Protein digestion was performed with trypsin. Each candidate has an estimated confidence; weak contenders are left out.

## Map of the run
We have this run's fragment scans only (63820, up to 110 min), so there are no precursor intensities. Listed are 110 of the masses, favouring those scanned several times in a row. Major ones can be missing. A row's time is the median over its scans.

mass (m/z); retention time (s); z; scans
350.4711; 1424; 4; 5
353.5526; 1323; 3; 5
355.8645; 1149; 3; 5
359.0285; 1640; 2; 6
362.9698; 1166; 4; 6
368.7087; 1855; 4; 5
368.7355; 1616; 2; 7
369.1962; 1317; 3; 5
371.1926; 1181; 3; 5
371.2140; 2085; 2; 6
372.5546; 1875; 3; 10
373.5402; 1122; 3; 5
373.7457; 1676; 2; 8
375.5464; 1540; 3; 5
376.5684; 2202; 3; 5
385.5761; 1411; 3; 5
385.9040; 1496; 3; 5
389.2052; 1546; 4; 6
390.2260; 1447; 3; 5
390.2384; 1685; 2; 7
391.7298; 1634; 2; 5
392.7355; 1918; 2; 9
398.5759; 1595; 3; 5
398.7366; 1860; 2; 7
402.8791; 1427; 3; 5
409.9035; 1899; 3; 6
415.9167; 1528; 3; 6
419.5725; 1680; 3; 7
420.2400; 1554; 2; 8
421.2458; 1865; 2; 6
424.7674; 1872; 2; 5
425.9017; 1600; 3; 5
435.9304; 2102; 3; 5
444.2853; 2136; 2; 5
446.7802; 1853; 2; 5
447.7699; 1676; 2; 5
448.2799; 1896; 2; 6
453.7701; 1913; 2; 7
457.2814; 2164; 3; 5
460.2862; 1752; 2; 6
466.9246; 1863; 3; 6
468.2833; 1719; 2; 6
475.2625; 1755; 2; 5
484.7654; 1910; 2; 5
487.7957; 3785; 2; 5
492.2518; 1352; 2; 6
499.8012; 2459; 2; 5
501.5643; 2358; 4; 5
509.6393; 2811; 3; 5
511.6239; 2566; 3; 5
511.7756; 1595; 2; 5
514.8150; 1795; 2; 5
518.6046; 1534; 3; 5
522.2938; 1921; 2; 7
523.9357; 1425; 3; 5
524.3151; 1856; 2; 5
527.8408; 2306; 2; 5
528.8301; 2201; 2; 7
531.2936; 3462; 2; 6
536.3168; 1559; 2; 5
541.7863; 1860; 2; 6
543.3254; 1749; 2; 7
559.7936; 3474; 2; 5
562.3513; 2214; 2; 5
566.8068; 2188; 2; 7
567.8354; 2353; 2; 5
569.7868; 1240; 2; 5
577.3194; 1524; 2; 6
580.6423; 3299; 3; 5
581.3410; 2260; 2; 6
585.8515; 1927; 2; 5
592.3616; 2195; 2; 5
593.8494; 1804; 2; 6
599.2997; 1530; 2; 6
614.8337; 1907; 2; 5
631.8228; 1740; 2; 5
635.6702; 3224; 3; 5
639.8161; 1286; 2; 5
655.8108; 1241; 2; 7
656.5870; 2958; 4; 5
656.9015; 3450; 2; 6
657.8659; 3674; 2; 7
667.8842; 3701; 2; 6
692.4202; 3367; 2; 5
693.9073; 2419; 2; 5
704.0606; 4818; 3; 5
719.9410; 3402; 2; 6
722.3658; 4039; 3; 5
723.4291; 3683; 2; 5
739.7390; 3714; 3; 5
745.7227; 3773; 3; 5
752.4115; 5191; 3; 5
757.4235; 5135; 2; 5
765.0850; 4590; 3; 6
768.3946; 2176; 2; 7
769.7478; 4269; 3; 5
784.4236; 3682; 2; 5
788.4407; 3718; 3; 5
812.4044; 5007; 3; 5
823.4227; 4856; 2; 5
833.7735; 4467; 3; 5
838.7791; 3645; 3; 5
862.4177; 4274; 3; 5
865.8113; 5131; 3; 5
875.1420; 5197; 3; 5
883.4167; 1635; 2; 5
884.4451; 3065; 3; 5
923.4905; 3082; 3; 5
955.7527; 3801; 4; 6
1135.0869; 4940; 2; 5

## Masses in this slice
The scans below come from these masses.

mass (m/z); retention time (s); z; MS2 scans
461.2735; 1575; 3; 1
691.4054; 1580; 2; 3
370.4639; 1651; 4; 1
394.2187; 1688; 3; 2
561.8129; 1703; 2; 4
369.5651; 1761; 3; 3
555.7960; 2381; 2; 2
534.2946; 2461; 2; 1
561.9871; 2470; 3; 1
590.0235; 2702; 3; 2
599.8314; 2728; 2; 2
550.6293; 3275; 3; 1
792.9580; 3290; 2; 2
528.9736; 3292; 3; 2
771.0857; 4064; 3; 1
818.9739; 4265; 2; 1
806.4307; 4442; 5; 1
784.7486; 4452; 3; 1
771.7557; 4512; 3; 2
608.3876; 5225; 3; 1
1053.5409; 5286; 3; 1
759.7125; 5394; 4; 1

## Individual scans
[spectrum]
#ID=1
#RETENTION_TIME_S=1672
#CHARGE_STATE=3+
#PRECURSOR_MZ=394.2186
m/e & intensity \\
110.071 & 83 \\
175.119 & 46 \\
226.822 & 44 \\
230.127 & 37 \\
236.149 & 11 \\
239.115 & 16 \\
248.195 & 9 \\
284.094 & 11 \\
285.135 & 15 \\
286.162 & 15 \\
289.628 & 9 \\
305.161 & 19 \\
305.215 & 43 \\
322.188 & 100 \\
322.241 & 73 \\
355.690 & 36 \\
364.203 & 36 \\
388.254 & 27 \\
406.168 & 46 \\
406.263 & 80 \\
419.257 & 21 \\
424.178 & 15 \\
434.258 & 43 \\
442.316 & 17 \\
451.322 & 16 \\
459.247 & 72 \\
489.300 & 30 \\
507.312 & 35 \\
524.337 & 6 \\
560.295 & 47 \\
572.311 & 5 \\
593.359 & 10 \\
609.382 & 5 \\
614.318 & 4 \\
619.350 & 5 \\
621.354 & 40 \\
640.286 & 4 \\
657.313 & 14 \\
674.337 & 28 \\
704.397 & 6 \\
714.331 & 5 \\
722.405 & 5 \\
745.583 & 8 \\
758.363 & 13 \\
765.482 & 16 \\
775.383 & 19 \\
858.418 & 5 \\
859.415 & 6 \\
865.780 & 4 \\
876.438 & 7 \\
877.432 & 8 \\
Peak annotations: Imm-H (110.07); y1 (175.12); y3^2 (230.13); internal TH (239.12); internal HF (285.14); y2-NH3 (305.16); cleaved tag (305.22); y2 (322.19); b1 (406.26); y3 (459.25); b2-H2O (489.30); b2 (507.31); y4 (560.30); a3 (593.36); b3 (621.35); y5-NH3 (657.31); y5 (674.34); b4-H2O (704.40); b4 (722.41); y6-NH3 (758.36); y6 (775.38)
Possible identities:
  (+304.21)-TTNTHFR - 99%

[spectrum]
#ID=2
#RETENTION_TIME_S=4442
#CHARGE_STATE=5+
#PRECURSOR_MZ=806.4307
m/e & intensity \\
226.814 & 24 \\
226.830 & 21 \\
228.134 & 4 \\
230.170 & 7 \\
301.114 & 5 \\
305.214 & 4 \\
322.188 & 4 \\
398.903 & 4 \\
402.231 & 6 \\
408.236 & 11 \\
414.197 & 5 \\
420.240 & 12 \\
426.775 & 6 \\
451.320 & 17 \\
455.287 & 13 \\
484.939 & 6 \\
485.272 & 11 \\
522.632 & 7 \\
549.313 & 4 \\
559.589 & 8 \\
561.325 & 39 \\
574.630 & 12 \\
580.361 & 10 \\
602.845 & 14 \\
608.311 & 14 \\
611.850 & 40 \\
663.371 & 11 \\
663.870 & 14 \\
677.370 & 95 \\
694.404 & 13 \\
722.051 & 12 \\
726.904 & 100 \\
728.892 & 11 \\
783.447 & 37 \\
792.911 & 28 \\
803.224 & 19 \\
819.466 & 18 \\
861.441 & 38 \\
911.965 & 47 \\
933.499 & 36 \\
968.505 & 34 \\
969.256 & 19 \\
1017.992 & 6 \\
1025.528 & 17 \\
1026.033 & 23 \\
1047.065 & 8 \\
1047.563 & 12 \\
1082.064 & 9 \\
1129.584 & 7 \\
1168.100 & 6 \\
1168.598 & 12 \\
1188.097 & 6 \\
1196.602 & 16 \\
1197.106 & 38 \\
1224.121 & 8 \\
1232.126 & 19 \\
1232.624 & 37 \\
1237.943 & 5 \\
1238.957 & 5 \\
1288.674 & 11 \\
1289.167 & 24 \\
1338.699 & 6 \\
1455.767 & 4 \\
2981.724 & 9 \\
Peak annotations: internal LN (228.13); internal AGGD (301.11); cleaved tag (305.21); y2 (322.19); b1 (420.24); b2^2 (426.78); b3^2 (455.29); y4 (549.31); b5^2 (561.33); y11^3 (574.63); b6-H2O^2 (602.85); y12^3 (608.31); b6^2 (611.85); y8^2 (663.87); b7^2 (677.37); b8^2 (726.90); b9^2 (783.45); y10^2 (792.91); y11^2 (861.44); y12^2 (911.97); b13^2 (933.50); y13^2 (968.51); y14^2 (1025.53); y14^2 iso1 (1026.03); b15^2 (1047.07); b15^2 iso1 (1047.56); y15^2 (1082.06); y17^2 (1168.10); y17^2 iso1 (1168.60); y18-NH3^2 (1188.10); y18^2 (1196.60); y18^2 iso1 (1197.11); y19^2 (1232.13); y19^2 iso1 (1232.62); y20^2 (1288.67); y20^2 iso1 (1289.17); y9 (1455.77)
Possible identities:
  (+304.21)-DK(+304.21)GPDTMVIAGGDLNITHEEESK(+304.21)ENIFR - 99%

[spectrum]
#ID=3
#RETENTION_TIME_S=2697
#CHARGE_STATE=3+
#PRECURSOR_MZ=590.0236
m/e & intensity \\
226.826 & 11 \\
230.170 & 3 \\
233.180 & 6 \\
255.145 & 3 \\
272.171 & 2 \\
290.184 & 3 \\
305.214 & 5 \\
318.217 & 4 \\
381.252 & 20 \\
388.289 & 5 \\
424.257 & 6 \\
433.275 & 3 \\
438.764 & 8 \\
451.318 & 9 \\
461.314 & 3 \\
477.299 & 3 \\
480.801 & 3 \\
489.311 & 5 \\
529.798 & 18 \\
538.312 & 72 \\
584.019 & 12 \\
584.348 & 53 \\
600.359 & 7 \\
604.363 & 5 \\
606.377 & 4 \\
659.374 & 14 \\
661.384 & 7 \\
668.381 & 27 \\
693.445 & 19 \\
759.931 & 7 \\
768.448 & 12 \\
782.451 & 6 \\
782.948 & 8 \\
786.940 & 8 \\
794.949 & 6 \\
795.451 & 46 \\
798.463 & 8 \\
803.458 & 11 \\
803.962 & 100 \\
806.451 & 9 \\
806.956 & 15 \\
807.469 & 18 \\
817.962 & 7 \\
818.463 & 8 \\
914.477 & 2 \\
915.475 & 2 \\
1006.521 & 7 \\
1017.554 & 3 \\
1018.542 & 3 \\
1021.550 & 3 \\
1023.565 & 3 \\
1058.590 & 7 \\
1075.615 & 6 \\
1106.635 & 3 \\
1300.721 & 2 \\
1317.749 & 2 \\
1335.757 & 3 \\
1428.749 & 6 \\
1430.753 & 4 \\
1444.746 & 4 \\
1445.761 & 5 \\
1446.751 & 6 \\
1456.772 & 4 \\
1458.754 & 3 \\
Peak annotations: cleaved tag (305.21); b4^2 (424.26); y1 (451.32); b1 (461.31); b5^2 (480.80); b6-NH3^2 (529.80); b6^2 (538.31); p-H2O^3 (584.02); p-NH3^3 (584.35); b8^2 (659.37); y3 (693.45); b6-NH3 (1058.59); b6 (1075.62); b8-NH3 (1300.72); b8 (1317.75)
Possible identities:
  (+304.21)-RRTELDIEK(+304.21) - 95%

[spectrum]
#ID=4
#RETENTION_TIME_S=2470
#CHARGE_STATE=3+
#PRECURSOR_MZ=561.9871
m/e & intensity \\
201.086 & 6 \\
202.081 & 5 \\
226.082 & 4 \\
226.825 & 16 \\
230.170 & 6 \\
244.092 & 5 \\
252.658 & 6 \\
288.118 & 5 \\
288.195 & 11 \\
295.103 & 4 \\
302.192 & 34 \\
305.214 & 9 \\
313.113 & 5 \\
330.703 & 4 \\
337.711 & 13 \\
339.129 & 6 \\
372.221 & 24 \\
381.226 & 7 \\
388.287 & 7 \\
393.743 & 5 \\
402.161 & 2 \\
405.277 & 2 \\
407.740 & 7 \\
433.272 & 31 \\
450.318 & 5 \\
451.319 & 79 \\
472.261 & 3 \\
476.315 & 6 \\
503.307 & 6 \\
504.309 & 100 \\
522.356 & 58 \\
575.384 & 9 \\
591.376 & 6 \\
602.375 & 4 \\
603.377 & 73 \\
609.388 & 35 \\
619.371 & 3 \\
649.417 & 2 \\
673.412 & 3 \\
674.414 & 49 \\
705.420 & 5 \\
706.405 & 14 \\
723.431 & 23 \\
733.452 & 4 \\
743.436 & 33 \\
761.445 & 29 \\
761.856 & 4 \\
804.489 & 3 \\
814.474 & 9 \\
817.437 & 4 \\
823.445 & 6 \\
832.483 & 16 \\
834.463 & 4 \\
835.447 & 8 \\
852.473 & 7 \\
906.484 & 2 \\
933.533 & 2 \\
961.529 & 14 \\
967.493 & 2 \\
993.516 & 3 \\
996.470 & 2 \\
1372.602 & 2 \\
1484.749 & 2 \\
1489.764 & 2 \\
Peak annotations: internal AE (201.09); internal NS (202.08); internal EN-H2O (226.08); internal EN (244.09); internal SAE (288.12); cleaved tag (305.21); internal SAEN (402.16); a1 (405.28); b1 (433.27); y1 (451.32); a2 (476.32); b2 (504.31); y2 (522.36); a3 (575.38); y3-H2O (591.38); b3 (603.38); y3 (609.39); b4 (674.41); y4-H2O (705.42); y4-NH3 (706.41); y4 (723.43); a5 (733.45); b5-H2O (743.44); b5 (761.45); a6 (804.49); b6-H2O (814.47); b6 (832.48); y5-H2O (834.46); y5-NH3 (835.45); y5 (852.47); y6-NH3 (906.48); a7 (933.53); b7 (961.53); y7-NH3 (993.52)
Possible identities:
  (+304.21)-QAVASAENSAK(+304.21) - 99%

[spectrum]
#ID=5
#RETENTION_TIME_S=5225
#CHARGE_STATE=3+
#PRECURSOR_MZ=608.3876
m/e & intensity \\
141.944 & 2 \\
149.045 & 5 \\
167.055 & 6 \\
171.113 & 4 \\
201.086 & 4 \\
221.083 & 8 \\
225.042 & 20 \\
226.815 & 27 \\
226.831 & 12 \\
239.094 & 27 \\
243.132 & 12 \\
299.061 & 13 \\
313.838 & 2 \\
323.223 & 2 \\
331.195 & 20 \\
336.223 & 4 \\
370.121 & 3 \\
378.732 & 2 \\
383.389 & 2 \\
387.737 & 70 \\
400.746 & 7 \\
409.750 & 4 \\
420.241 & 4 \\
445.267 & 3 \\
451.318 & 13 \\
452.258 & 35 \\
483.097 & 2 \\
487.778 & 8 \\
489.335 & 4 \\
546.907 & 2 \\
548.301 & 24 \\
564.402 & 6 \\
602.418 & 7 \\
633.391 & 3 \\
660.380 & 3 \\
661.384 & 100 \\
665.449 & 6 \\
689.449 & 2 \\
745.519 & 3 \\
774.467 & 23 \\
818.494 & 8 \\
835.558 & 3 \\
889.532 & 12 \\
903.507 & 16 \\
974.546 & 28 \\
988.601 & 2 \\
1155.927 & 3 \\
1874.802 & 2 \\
Peak annotations: y1 (451.32); b2 (489.34); y2 (564.40); b3 (602.42); y3 (665.45); b4 (689.45); b5 (818.49); y5 (835.56); b6 (889.53); b7 (988.60)
Possible identities:
  (+304.21)-LALSEAVGLTLK(+304.21) - 90%

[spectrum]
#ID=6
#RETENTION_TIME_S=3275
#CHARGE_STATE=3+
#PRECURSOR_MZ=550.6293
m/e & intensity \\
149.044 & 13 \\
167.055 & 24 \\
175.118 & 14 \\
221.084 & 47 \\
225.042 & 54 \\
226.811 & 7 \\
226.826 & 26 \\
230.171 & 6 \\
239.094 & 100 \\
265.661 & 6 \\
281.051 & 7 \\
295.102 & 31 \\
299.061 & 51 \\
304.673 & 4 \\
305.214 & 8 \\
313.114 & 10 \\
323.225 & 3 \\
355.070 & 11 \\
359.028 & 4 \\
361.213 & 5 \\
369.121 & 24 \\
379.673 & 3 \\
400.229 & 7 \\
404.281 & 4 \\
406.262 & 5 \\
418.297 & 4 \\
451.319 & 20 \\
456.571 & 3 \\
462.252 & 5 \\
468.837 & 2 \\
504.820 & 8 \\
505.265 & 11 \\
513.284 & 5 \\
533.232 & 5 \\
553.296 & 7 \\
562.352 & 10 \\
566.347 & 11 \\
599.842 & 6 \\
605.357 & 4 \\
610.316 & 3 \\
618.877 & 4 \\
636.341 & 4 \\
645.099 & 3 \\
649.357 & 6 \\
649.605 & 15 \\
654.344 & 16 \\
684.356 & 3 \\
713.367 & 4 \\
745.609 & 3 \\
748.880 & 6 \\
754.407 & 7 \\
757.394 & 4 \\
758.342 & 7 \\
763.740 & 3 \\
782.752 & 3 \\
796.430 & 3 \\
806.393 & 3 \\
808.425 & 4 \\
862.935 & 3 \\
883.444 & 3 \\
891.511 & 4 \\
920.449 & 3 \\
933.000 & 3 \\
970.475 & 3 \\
Peak annotations: cleaved tag (305.21); b1 (406.26); y1 (451.32); b2 (553.30); y2 (566.35); b3 (654.34); y4 (754.41); y5 (883.44)
Possible identities:
  (+304.21)-TM(+15.99)TLEGMDK(+304.21) - 90%

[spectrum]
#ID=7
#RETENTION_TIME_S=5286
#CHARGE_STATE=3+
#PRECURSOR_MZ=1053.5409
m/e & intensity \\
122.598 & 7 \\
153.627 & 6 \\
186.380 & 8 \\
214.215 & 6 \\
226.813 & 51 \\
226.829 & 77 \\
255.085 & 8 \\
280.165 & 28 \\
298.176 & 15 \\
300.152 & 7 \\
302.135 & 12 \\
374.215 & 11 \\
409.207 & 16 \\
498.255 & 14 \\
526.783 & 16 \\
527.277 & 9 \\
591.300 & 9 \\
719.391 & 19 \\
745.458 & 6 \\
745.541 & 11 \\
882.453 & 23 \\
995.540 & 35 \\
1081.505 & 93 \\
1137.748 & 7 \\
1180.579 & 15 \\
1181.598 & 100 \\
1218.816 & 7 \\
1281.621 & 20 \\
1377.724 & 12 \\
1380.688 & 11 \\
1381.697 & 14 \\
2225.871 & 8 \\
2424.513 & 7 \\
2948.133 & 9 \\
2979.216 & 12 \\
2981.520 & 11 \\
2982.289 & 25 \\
Peak annotations: internal PVT-H2O (280.17); internal PVT (298.18); internal TEA (302.14); y3 (374.22); internal PVTEA (498.26); b4 (719.39); b5 (882.45); b6 (995.54); y9 (1081.51); y10 (1180.58); b8 (1181.60); y11 (1281.62); b10 (1377.72); y12 (1380.69); y12 iso1 (1381.70)
Possible identities:
  (+304.21)-VAEDYLGEPVTEAVVTVPAYFNDAQR as its M+1 isotope - 90%

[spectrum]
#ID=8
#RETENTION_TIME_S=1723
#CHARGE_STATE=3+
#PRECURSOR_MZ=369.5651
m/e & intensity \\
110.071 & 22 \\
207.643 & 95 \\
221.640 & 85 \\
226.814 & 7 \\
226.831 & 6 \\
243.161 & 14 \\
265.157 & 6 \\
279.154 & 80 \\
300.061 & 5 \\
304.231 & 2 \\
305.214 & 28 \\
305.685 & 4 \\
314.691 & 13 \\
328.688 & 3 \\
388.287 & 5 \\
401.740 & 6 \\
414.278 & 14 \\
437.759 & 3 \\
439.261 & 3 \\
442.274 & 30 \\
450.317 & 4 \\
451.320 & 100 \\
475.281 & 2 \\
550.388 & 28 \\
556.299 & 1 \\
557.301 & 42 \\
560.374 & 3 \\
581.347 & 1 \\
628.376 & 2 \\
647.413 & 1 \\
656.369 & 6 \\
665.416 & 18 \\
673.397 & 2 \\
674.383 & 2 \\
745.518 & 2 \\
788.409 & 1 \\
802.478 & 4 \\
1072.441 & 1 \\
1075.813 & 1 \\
Peak annotations: cleaved tag (305.21); b4 (442.27); y1 (451.32); y2 (550.39); b5 (557.30); y3-H2O (647.41); b6 (656.37); y3 (665.42)
Possible identities:
  LLQSDVK(+304.21) - 65%

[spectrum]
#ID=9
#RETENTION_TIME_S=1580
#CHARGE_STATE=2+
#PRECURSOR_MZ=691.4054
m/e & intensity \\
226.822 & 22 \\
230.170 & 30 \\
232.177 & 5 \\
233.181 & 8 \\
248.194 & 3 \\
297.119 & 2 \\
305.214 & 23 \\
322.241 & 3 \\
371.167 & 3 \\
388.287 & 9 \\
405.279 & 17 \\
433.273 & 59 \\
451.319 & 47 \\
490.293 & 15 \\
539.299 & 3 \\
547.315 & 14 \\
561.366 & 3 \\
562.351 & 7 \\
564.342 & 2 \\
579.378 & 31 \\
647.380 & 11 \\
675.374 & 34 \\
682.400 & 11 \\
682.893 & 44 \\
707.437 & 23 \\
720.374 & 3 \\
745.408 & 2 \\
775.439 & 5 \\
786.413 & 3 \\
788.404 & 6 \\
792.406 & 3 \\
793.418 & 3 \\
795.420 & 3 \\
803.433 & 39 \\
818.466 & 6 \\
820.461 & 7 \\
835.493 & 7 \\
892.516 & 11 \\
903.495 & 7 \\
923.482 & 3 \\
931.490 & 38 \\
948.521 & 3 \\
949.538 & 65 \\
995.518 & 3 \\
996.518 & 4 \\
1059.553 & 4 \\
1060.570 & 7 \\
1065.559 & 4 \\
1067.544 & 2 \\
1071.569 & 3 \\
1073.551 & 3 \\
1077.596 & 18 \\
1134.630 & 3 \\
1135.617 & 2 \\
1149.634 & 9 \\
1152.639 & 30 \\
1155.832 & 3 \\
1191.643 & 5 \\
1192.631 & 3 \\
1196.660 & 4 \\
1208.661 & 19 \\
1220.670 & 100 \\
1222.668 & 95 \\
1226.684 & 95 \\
Peak annotations: cleaved tag (305.21); internal GGQQ (371.17); a1 (405.28); b1 (433.27); y1 (451.32); b2 (490.29); b3 (547.32); y2-H2O (561.37); y2-NH3 (562.35); y2 (579.38); a4 (647.38); b4 (675.37); p-H2O^2 (682.40); p-NH3^2 (682.89); y3 (707.44); a5 (775.44); b5-NH3 (786.41); b5 (803.43); y4-NH3 (818.47); y4 (835.49); y5 (892.52); a6 (903.50); b6 (931.49); y6 (949.54)
Possible identities:
  (+304.21)-QGGQQQK(+304.21) - 99%

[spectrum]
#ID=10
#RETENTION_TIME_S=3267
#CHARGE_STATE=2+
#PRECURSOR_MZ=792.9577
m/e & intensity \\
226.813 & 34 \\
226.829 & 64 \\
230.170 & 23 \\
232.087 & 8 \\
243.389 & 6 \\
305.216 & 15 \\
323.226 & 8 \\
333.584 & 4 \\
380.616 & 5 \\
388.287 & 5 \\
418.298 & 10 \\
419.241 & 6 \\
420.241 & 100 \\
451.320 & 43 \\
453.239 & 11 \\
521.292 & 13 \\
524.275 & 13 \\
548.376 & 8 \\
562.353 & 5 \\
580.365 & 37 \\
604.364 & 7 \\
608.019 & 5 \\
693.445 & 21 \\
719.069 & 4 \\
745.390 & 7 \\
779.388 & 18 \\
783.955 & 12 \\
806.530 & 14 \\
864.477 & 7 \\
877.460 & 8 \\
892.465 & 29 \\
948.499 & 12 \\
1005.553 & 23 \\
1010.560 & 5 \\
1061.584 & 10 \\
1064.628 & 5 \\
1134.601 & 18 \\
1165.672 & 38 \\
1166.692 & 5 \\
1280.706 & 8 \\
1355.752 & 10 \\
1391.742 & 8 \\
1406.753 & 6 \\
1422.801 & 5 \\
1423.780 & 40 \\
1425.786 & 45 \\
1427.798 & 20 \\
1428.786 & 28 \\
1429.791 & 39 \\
Peak annotations: cleaved tag (305.22); b1 (420.24); y1 (451.32); b2 (521.29); y2-H2O (562.35); y2 (580.37); y3 (693.45); b5 (779.39); p-H2O^2 (783.96); y4 (806.53); a6 (864.48); b6 (892.47); b7 (1005.55); y7 (1064.63); b8 (1134.60); y8 (1165.67)
Possible identities:
  (+304.21)-N(+0.98)TSGNLIEK(+304.21) - 99%

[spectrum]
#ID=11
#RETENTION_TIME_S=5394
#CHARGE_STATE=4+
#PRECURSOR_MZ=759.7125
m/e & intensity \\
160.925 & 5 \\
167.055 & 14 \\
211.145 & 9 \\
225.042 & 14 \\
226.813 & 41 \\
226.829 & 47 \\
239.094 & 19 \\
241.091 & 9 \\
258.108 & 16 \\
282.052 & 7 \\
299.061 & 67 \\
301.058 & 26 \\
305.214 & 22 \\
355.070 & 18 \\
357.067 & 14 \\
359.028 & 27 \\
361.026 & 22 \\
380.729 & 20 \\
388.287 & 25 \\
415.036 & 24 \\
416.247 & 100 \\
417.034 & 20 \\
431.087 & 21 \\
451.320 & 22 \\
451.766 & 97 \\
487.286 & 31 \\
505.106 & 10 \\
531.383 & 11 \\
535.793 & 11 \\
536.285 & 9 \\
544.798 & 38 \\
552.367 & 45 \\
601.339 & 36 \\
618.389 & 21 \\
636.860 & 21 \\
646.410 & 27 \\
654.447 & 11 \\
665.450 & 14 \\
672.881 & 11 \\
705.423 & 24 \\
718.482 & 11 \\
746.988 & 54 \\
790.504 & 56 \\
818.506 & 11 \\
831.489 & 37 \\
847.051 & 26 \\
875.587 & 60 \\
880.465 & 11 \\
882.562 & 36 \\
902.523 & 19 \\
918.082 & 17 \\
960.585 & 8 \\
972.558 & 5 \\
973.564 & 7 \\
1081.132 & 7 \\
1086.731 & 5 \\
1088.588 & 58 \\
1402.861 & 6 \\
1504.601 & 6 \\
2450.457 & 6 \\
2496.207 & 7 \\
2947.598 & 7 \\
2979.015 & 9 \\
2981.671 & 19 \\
Peak annotations: internal AAD (258.11); cleaved tag (305.21); y1 (451.32); b2 (531.38); y2 (552.37); internal GQK(+304.21) (618.39); b3 (646.41); y6^2 (654.45); y3 (665.45); internal SGQK(+304.21) (705.42); y7^2 (718.48); y8^2 (746.99); y9^2 (790.50); b5 (831.49); y10^2 (847.05); y5 (875.59); y11^2 (882.56); b6 (902.52); y12^2 (918.08); b7 (973.56); b16^2 (1081.13); b8 (1088.59)
Possible identities:
  (+304.21)-LLDNAAADLAAISGQK(+304.21)PLITK(+304.21) - 99%

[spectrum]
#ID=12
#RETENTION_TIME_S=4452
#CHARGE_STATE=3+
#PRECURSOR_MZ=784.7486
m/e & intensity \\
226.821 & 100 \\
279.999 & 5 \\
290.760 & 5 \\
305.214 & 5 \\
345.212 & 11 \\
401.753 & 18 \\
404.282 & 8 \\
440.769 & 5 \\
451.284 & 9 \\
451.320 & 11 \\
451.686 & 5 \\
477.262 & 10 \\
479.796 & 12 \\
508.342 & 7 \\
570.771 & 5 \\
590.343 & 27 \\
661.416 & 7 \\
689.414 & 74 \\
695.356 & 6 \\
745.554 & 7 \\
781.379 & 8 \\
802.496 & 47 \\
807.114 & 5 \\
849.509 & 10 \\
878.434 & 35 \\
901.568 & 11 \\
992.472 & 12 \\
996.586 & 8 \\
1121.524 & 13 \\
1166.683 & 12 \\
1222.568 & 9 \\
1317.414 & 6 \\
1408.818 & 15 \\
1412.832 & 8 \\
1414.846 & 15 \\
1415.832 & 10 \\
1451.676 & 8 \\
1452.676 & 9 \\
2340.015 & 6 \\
Peak annotations: cleaved tag (305.21); b2 (477.26); b3 (590.34); a4 (661.42); b4 (689.41); y6 (781.38); b5 (802.50); y7 (878.43); b6 (901.57); y8 (992.47); y9 (1121.52); y10 (1222.57); y13 (1451.68); y13 iso1 (1452.68)
Possible identities:
  (+304.21)-GDLVLVGATTENPSYELNR - 99%

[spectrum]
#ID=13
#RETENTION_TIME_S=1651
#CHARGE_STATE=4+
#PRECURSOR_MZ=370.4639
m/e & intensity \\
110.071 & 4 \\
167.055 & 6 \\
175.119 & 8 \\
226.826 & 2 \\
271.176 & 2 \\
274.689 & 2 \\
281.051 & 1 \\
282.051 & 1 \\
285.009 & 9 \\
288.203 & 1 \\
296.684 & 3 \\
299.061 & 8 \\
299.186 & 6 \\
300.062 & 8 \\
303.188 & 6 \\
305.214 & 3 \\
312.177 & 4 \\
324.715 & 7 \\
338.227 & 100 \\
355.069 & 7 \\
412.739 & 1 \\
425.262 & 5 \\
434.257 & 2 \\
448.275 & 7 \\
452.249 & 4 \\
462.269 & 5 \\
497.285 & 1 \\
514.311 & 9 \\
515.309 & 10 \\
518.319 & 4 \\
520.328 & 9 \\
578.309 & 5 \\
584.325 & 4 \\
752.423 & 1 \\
Peak annotations: Imm-H (110.07); y1 (175.12); cleaved tag (305.21); y2 (312.18); b4^2 (412.74); y3 (425.26); b1 (434.26); b5^2 (462.27); y6 (752.42)
Possible identities:
  (+304.21)-EHRPVMLHR - 90%

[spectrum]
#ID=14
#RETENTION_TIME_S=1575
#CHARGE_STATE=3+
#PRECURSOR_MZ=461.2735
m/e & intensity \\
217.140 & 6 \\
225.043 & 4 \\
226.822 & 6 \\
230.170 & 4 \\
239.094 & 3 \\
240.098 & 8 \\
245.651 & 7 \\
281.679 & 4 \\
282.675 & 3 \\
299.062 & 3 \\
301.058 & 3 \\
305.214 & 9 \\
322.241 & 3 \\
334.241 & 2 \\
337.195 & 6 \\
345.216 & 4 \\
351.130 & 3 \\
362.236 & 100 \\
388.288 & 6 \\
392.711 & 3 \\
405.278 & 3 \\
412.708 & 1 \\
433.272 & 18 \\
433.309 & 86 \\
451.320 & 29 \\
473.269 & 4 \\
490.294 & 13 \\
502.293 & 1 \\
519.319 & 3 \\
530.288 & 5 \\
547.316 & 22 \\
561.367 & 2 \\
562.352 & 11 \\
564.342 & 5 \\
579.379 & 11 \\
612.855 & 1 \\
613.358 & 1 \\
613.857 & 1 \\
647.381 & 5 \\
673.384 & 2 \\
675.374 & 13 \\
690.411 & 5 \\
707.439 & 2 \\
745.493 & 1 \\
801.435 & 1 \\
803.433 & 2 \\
The same neutral mass as scan 9, in a different charge state and at about the same time. Shared peaks include scan 9's b1, b2, b3, b4, b5, y1, y2 and y3.
Peak annotations: y2-NH3^2 (281.68); cleaved tag (305.21); a1 (405.28); b1 (433.27); y1-H2O (433.31); y1 (451.32); b2-NH3 (473.27); b2 (490.29); a3 (519.32); b3-NH3 (530.29); b3 (547.32); y2-H2O (561.37); y2-NH3 (562.35); y2 (579.38); a4 (647.38); b4 (675.37); y3-NH3 (690.41); y3 (707.44); b5 (803.43)
Possible identities:
  (+304.21)-QGGQQQK(+304.21) - 99%

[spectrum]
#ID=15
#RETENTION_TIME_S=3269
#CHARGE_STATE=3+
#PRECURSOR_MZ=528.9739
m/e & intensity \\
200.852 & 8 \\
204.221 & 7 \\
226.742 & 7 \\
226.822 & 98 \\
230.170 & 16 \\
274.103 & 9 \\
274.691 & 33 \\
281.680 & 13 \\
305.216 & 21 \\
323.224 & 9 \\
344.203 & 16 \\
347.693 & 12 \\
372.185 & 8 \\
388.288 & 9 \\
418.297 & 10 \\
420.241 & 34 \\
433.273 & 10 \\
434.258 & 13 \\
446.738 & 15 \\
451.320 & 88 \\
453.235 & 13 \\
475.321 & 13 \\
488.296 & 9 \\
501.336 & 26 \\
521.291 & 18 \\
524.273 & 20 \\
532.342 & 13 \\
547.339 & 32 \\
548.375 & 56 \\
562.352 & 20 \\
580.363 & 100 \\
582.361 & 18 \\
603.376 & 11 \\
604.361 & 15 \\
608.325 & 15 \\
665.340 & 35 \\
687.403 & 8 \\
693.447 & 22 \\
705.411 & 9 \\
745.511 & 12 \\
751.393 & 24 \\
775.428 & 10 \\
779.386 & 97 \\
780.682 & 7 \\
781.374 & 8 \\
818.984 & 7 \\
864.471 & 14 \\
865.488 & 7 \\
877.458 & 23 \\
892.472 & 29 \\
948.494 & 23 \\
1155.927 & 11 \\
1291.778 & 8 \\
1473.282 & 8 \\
Same neutral mass as scan 10, in a different charge state and at about the same time. Recurring here: scan 10's b1, b2, b5, b6, y1, y2 and y3.
Peak annotations: y2-H2O^2 (281.68); cleaved tag (305.22); internal SGNL (372.19); b1 (420.24); y1 (451.32); b2 (521.29); y2-H2O (562.35); y2 (580.36); b3 (608.33); b4 (665.34); y3 (693.45); a5 (751.39); b5 (779.39); a6 (864.47); b6 (892.47)
Possible identities:
  (+304.21)-N(+0.98)TSGNLIEK(+304.21) - 99%

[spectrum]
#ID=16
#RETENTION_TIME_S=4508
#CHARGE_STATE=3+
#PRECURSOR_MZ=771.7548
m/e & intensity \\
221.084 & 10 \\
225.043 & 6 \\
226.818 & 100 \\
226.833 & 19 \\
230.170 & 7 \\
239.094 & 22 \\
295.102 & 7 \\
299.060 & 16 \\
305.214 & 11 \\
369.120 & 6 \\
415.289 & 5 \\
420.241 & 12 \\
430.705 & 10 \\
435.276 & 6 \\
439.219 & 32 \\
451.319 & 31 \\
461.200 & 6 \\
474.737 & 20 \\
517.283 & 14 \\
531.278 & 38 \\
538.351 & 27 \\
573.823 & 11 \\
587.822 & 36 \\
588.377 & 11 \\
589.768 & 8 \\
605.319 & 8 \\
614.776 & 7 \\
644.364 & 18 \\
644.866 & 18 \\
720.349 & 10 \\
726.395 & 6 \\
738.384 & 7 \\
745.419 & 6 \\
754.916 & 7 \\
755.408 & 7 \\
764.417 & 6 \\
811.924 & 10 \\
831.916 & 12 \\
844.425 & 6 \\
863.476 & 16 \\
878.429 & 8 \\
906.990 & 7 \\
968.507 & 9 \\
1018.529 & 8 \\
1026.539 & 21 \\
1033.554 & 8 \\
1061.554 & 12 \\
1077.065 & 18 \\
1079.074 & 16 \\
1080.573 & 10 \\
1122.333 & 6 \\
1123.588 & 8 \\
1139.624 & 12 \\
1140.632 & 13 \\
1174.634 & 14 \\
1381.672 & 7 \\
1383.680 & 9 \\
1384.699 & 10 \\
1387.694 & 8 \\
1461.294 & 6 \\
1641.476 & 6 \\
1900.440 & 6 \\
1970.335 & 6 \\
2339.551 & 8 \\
Peak annotations: cleaved tag (305.21); b1 (420.24); b5-NH3^2 (430.71); b5^2 (439.22); y1 (451.32); b6^2 (474.74); b7^2 (531.28); y2 (538.35); b8^2 (587.82); b9^2 (644.36); b9^2 iso1 (644.87); b12^2 (831.92); y5 (863.48); y6 (1026.54); a7 (1033.55); b7 (1061.55); y7 (1139.62); y7 iso1 (1140.63); b8 (1174.63)
Possible identities:
  (+304.21)-DRGEDALIIYD(-18.01)DLSK(+304.21) - 45%
  (+304.21)-DRGEDALIIYDD(-18.01)LSK(+304.21) - 45%
The fragments leave the site open.

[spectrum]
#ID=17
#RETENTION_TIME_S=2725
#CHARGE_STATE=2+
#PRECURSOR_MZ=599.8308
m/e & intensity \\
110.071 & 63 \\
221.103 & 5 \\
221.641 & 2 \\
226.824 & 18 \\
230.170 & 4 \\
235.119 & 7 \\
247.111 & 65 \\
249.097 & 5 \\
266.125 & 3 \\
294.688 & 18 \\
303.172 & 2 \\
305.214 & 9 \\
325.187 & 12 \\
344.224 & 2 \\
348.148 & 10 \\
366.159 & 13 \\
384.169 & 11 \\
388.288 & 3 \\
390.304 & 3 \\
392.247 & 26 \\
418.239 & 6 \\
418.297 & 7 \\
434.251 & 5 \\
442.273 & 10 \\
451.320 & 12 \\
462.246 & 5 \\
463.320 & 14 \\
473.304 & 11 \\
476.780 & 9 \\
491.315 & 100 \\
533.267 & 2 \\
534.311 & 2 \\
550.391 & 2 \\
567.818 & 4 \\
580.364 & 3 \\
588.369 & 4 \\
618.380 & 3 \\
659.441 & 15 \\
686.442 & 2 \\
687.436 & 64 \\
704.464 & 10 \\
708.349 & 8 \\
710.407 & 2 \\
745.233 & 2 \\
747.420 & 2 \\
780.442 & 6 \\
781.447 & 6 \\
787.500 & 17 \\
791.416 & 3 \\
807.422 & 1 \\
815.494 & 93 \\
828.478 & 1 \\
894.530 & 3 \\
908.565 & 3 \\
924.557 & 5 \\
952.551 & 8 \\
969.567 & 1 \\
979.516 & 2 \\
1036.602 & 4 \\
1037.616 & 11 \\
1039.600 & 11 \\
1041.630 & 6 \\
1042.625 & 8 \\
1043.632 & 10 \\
Peak annotations: Imm-H (110.07); internal HP (235.12); y2 (247.11); internal QH (266.13); cleaved tag (305.21); internal PVQ (325.19); y3-H2O (366.16); y3 (384.17); b1 (392.25); internal PVQH (462.25); a2 (463.32); b2-H2O (473.30); b6^2 (476.78); b2 (491.32); b3 (588.37); a4 (659.44); b4 (687.44); y6 (708.35); a5 (787.50); y7 (807.42); b5 (815.49); a6 (924.56); b6 (952.55)
Possible identities:
  (+304.21)-SVPVQHPM - 98%

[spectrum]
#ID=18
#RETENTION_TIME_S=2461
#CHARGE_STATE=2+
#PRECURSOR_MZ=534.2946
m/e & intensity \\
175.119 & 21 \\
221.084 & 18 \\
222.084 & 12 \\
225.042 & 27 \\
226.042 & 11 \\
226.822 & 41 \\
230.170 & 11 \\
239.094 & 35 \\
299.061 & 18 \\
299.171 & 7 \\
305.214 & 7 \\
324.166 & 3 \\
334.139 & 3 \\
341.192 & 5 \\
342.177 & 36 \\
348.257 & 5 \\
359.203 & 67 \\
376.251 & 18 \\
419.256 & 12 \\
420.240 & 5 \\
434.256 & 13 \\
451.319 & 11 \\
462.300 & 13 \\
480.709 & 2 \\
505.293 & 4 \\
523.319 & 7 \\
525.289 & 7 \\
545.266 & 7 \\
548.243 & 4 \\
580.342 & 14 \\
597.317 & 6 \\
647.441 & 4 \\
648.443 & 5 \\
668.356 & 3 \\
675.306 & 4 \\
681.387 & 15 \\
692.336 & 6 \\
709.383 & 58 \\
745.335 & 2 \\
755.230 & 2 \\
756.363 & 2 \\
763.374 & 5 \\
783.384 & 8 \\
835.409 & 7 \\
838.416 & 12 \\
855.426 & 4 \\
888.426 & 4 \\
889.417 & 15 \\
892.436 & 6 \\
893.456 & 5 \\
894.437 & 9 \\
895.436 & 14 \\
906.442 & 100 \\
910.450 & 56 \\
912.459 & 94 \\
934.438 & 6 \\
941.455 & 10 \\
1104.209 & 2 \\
Peak annotations: y1 (175.12); cleaved tag (305.21); internal FGE (334.14); y3-H2O (341.19); y3-NH3 (342.18); a1 (348.26); y3 (359.20); b1 (376.25); b2 (523.32); p-H2O^2 (525.29); y5 (545.27); b3 (580.34); y6-NH3 (675.31); a4 (681.39); y6 (692.34); b4 (709.38)
Possible identities:
  (+304.21)-AFGEPSR - 95%

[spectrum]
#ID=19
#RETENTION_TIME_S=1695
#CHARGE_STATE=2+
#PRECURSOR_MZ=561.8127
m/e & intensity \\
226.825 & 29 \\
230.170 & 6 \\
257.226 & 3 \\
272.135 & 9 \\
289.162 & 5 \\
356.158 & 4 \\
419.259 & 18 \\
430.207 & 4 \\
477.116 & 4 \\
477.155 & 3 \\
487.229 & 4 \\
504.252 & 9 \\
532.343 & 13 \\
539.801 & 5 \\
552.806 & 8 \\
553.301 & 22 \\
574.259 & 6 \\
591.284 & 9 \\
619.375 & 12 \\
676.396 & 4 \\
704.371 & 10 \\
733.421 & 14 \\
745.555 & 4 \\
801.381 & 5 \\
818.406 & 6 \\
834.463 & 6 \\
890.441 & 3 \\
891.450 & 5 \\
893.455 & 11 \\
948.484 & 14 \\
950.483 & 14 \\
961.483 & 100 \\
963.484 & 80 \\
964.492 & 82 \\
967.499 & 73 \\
Peak annotations: y2-NH3 (272.14); y2 (289.16); b1 (419.26); y4-NH3 (430.21); y5-NH3 (487.23); y5 (504.25); b2 (532.34); p-H2O^2 (552.81); p-NH3^2 (553.30); y6-NH3 (574.26); y6 (591.28); b3 (619.38); b4 (676.40); y7 (704.37); b5 (733.42); b6 (834.46)
Possible identities:
  (+304.21)-NLSGGTNR - 99%

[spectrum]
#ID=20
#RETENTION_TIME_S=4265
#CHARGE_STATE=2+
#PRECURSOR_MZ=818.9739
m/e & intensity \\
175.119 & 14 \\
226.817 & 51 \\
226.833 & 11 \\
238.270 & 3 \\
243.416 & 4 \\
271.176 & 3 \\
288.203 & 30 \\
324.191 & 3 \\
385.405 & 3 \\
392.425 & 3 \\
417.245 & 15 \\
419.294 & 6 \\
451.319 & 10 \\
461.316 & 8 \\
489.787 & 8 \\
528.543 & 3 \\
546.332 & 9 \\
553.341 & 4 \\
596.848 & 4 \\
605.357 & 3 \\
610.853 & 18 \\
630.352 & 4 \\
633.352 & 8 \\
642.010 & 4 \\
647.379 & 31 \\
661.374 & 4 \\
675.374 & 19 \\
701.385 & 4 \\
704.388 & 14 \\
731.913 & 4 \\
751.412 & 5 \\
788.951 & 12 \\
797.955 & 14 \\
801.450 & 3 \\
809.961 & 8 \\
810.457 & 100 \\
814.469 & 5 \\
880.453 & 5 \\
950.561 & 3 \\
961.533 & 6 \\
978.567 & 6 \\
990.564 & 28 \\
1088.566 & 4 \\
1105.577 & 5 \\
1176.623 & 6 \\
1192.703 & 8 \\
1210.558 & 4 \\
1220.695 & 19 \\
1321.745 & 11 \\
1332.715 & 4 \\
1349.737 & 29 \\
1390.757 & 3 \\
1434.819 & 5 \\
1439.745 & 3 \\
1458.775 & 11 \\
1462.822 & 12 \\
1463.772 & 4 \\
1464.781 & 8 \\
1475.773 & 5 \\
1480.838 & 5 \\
Peak annotations: y1 (175.12); y2-NH3 (271.18); y2 (288.20); y3 (417.25); b1 (461.32); b6^2 (489.79); b7^2 (546.33); b8^2 (610.85); b3-NH3 (630.35); b3 (647.38); b9^2 (675.37); b4-NH3 (701.39); b10^2 (731.91); p-H2O^2 (809.96); p-NH3^2 (810.46); b5-NH3 (814.47); b6-NH3 (961.53); b6 (978.57); y8 (990.56); y9-NH3 (1088.57); y9 (1105.58); y10 (1176.62); a8 (1192.70); b8 (1220.70); a9 (1321.75); b9-NH3 (1332.72); b9 (1349.74); a10 (1434.82); b10 (1462.82)
Possible identities:
  (+304.21)-RADAIFIEELR - 99%

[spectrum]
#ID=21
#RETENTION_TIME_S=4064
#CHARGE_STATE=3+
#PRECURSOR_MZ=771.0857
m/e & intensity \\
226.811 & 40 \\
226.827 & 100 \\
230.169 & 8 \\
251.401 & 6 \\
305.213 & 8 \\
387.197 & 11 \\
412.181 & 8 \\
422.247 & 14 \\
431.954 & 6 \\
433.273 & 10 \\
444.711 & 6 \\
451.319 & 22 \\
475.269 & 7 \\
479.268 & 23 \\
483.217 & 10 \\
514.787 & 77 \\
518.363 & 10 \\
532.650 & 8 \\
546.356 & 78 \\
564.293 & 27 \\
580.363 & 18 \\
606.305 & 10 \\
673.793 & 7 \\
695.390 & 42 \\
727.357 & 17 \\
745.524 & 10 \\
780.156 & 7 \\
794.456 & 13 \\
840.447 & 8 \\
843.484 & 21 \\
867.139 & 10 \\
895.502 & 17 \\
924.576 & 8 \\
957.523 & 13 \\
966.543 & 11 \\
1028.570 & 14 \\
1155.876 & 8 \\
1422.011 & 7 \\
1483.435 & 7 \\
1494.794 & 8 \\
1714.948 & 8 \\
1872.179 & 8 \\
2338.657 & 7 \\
Peak annotations: cleaved tag (305.21); internal PEAN (412.18); b1 (433.27); y1 (451.32); internal PEANA (483.22); a2 (518.36); b2 (546.36); y2 (580.36); y3 (695.39); y4 (794.46); b5 (843.48); y5 (895.50); b6 (957.52); y6 (966.54); b7 (1028.57)
Possible identities:
  (+304.21)-QIPEANAMSVATVDEK(+304.21) - 99%

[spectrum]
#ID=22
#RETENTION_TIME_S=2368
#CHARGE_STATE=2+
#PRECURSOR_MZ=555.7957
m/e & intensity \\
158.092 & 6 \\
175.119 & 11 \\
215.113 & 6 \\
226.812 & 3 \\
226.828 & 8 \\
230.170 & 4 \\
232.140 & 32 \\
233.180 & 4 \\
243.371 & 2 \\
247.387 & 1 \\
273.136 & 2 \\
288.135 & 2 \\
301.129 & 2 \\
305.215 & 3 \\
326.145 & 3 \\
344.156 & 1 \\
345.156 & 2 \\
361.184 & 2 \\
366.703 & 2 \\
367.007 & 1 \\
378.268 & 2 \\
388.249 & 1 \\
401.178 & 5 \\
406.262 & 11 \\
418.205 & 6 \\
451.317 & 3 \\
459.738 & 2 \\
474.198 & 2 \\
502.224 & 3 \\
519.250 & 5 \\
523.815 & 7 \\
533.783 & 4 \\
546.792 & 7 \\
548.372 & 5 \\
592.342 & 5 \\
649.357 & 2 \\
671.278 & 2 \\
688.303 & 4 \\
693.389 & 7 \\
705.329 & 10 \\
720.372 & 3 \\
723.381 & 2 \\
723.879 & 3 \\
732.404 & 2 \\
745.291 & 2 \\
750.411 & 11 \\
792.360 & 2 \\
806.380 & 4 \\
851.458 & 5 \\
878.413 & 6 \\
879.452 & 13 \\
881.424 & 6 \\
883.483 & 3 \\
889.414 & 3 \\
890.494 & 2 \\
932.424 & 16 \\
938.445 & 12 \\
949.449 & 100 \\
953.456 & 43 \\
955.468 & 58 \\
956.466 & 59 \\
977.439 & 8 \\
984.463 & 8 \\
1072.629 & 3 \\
Peak annotations: y1-NH3 (158.09); y1 (175.12); y2-NH3 (215.11); y2 (232.14); cleaved tag (305.22); y3-NH3 (344.16); internal WTG (345.16); y3 (361.18); a1 (378.27); y4-NH3 (401.18); b1 (406.26); y4 (418.21); internal WTGQ(+0.98) (474.20); y5-NH3 (502.22); y5 (519.25); p-H2O^2 (546.79); b2 (592.34); y6-NH3 (688.30); b3 (693.39); y6 (705.33); b4-H2O (732.40); b4 (750.41); a5 (851.46); b5 (879.45)
Possible identities:
  (+304.21)-TWTGQ(+0.98)GR - 99%

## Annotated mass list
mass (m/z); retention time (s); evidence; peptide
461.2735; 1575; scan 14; (+304.21)-QGGQQQK(+304.21)
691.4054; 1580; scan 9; (+304.21)-QGGQQQK(+304.21)
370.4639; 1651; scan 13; (+304.21)-EHRPVMLHR
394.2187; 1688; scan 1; (+304.21)-TTNTHFR
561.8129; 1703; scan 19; (+304.21)-NLSGGTNR
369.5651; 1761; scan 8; LLQSDVK(+304.21) (uncertain)
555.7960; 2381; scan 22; (+304.21)-TWTGQ(+0.98)GR
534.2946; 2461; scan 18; (+304.21)-AFGEPSR
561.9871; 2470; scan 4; (+304.21)-QAVASAENSAK(+304.21)
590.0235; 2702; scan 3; (+304.21)-RRTELDIEK(+304.21)
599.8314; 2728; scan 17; (+304.21)-SVPVQHPM
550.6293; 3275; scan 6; (+304.21)-TM(+15.99)TLEGMDK(+304.21)
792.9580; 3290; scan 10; (+304.21)-N(+0.98)TSGNLIEK(+304.21)
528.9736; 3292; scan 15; (+304.21)-N(+0.98)TSGNLIEK(+304.21)
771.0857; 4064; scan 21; (+304.21)-QIPEANAMSVATVDEK(+304.21)
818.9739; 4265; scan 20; (+304.21)-RADAIFIEELR
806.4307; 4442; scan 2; (+304.21)-DK(+304.21)GPDTMVIAGGDLNITHEEESK(+304.21)ENIFR
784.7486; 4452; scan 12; (+304.21)-GDLVLVGATTENPSYELNR
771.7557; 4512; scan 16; (+304.21)-DRGEDALIIYD(-18.01)DLSK(+304.21) (site uncertain)
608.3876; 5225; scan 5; (+304.21)-LALSEAVGLTLK(+304.21)
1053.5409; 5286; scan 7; (+304.21)-VAEDYLGEPVTEAVVTVPAYFNDAQR as its M+1 isotope
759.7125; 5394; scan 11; (+304.21)-LLDNAAADLAAISGQK(+304.21)PLITK(+304.21)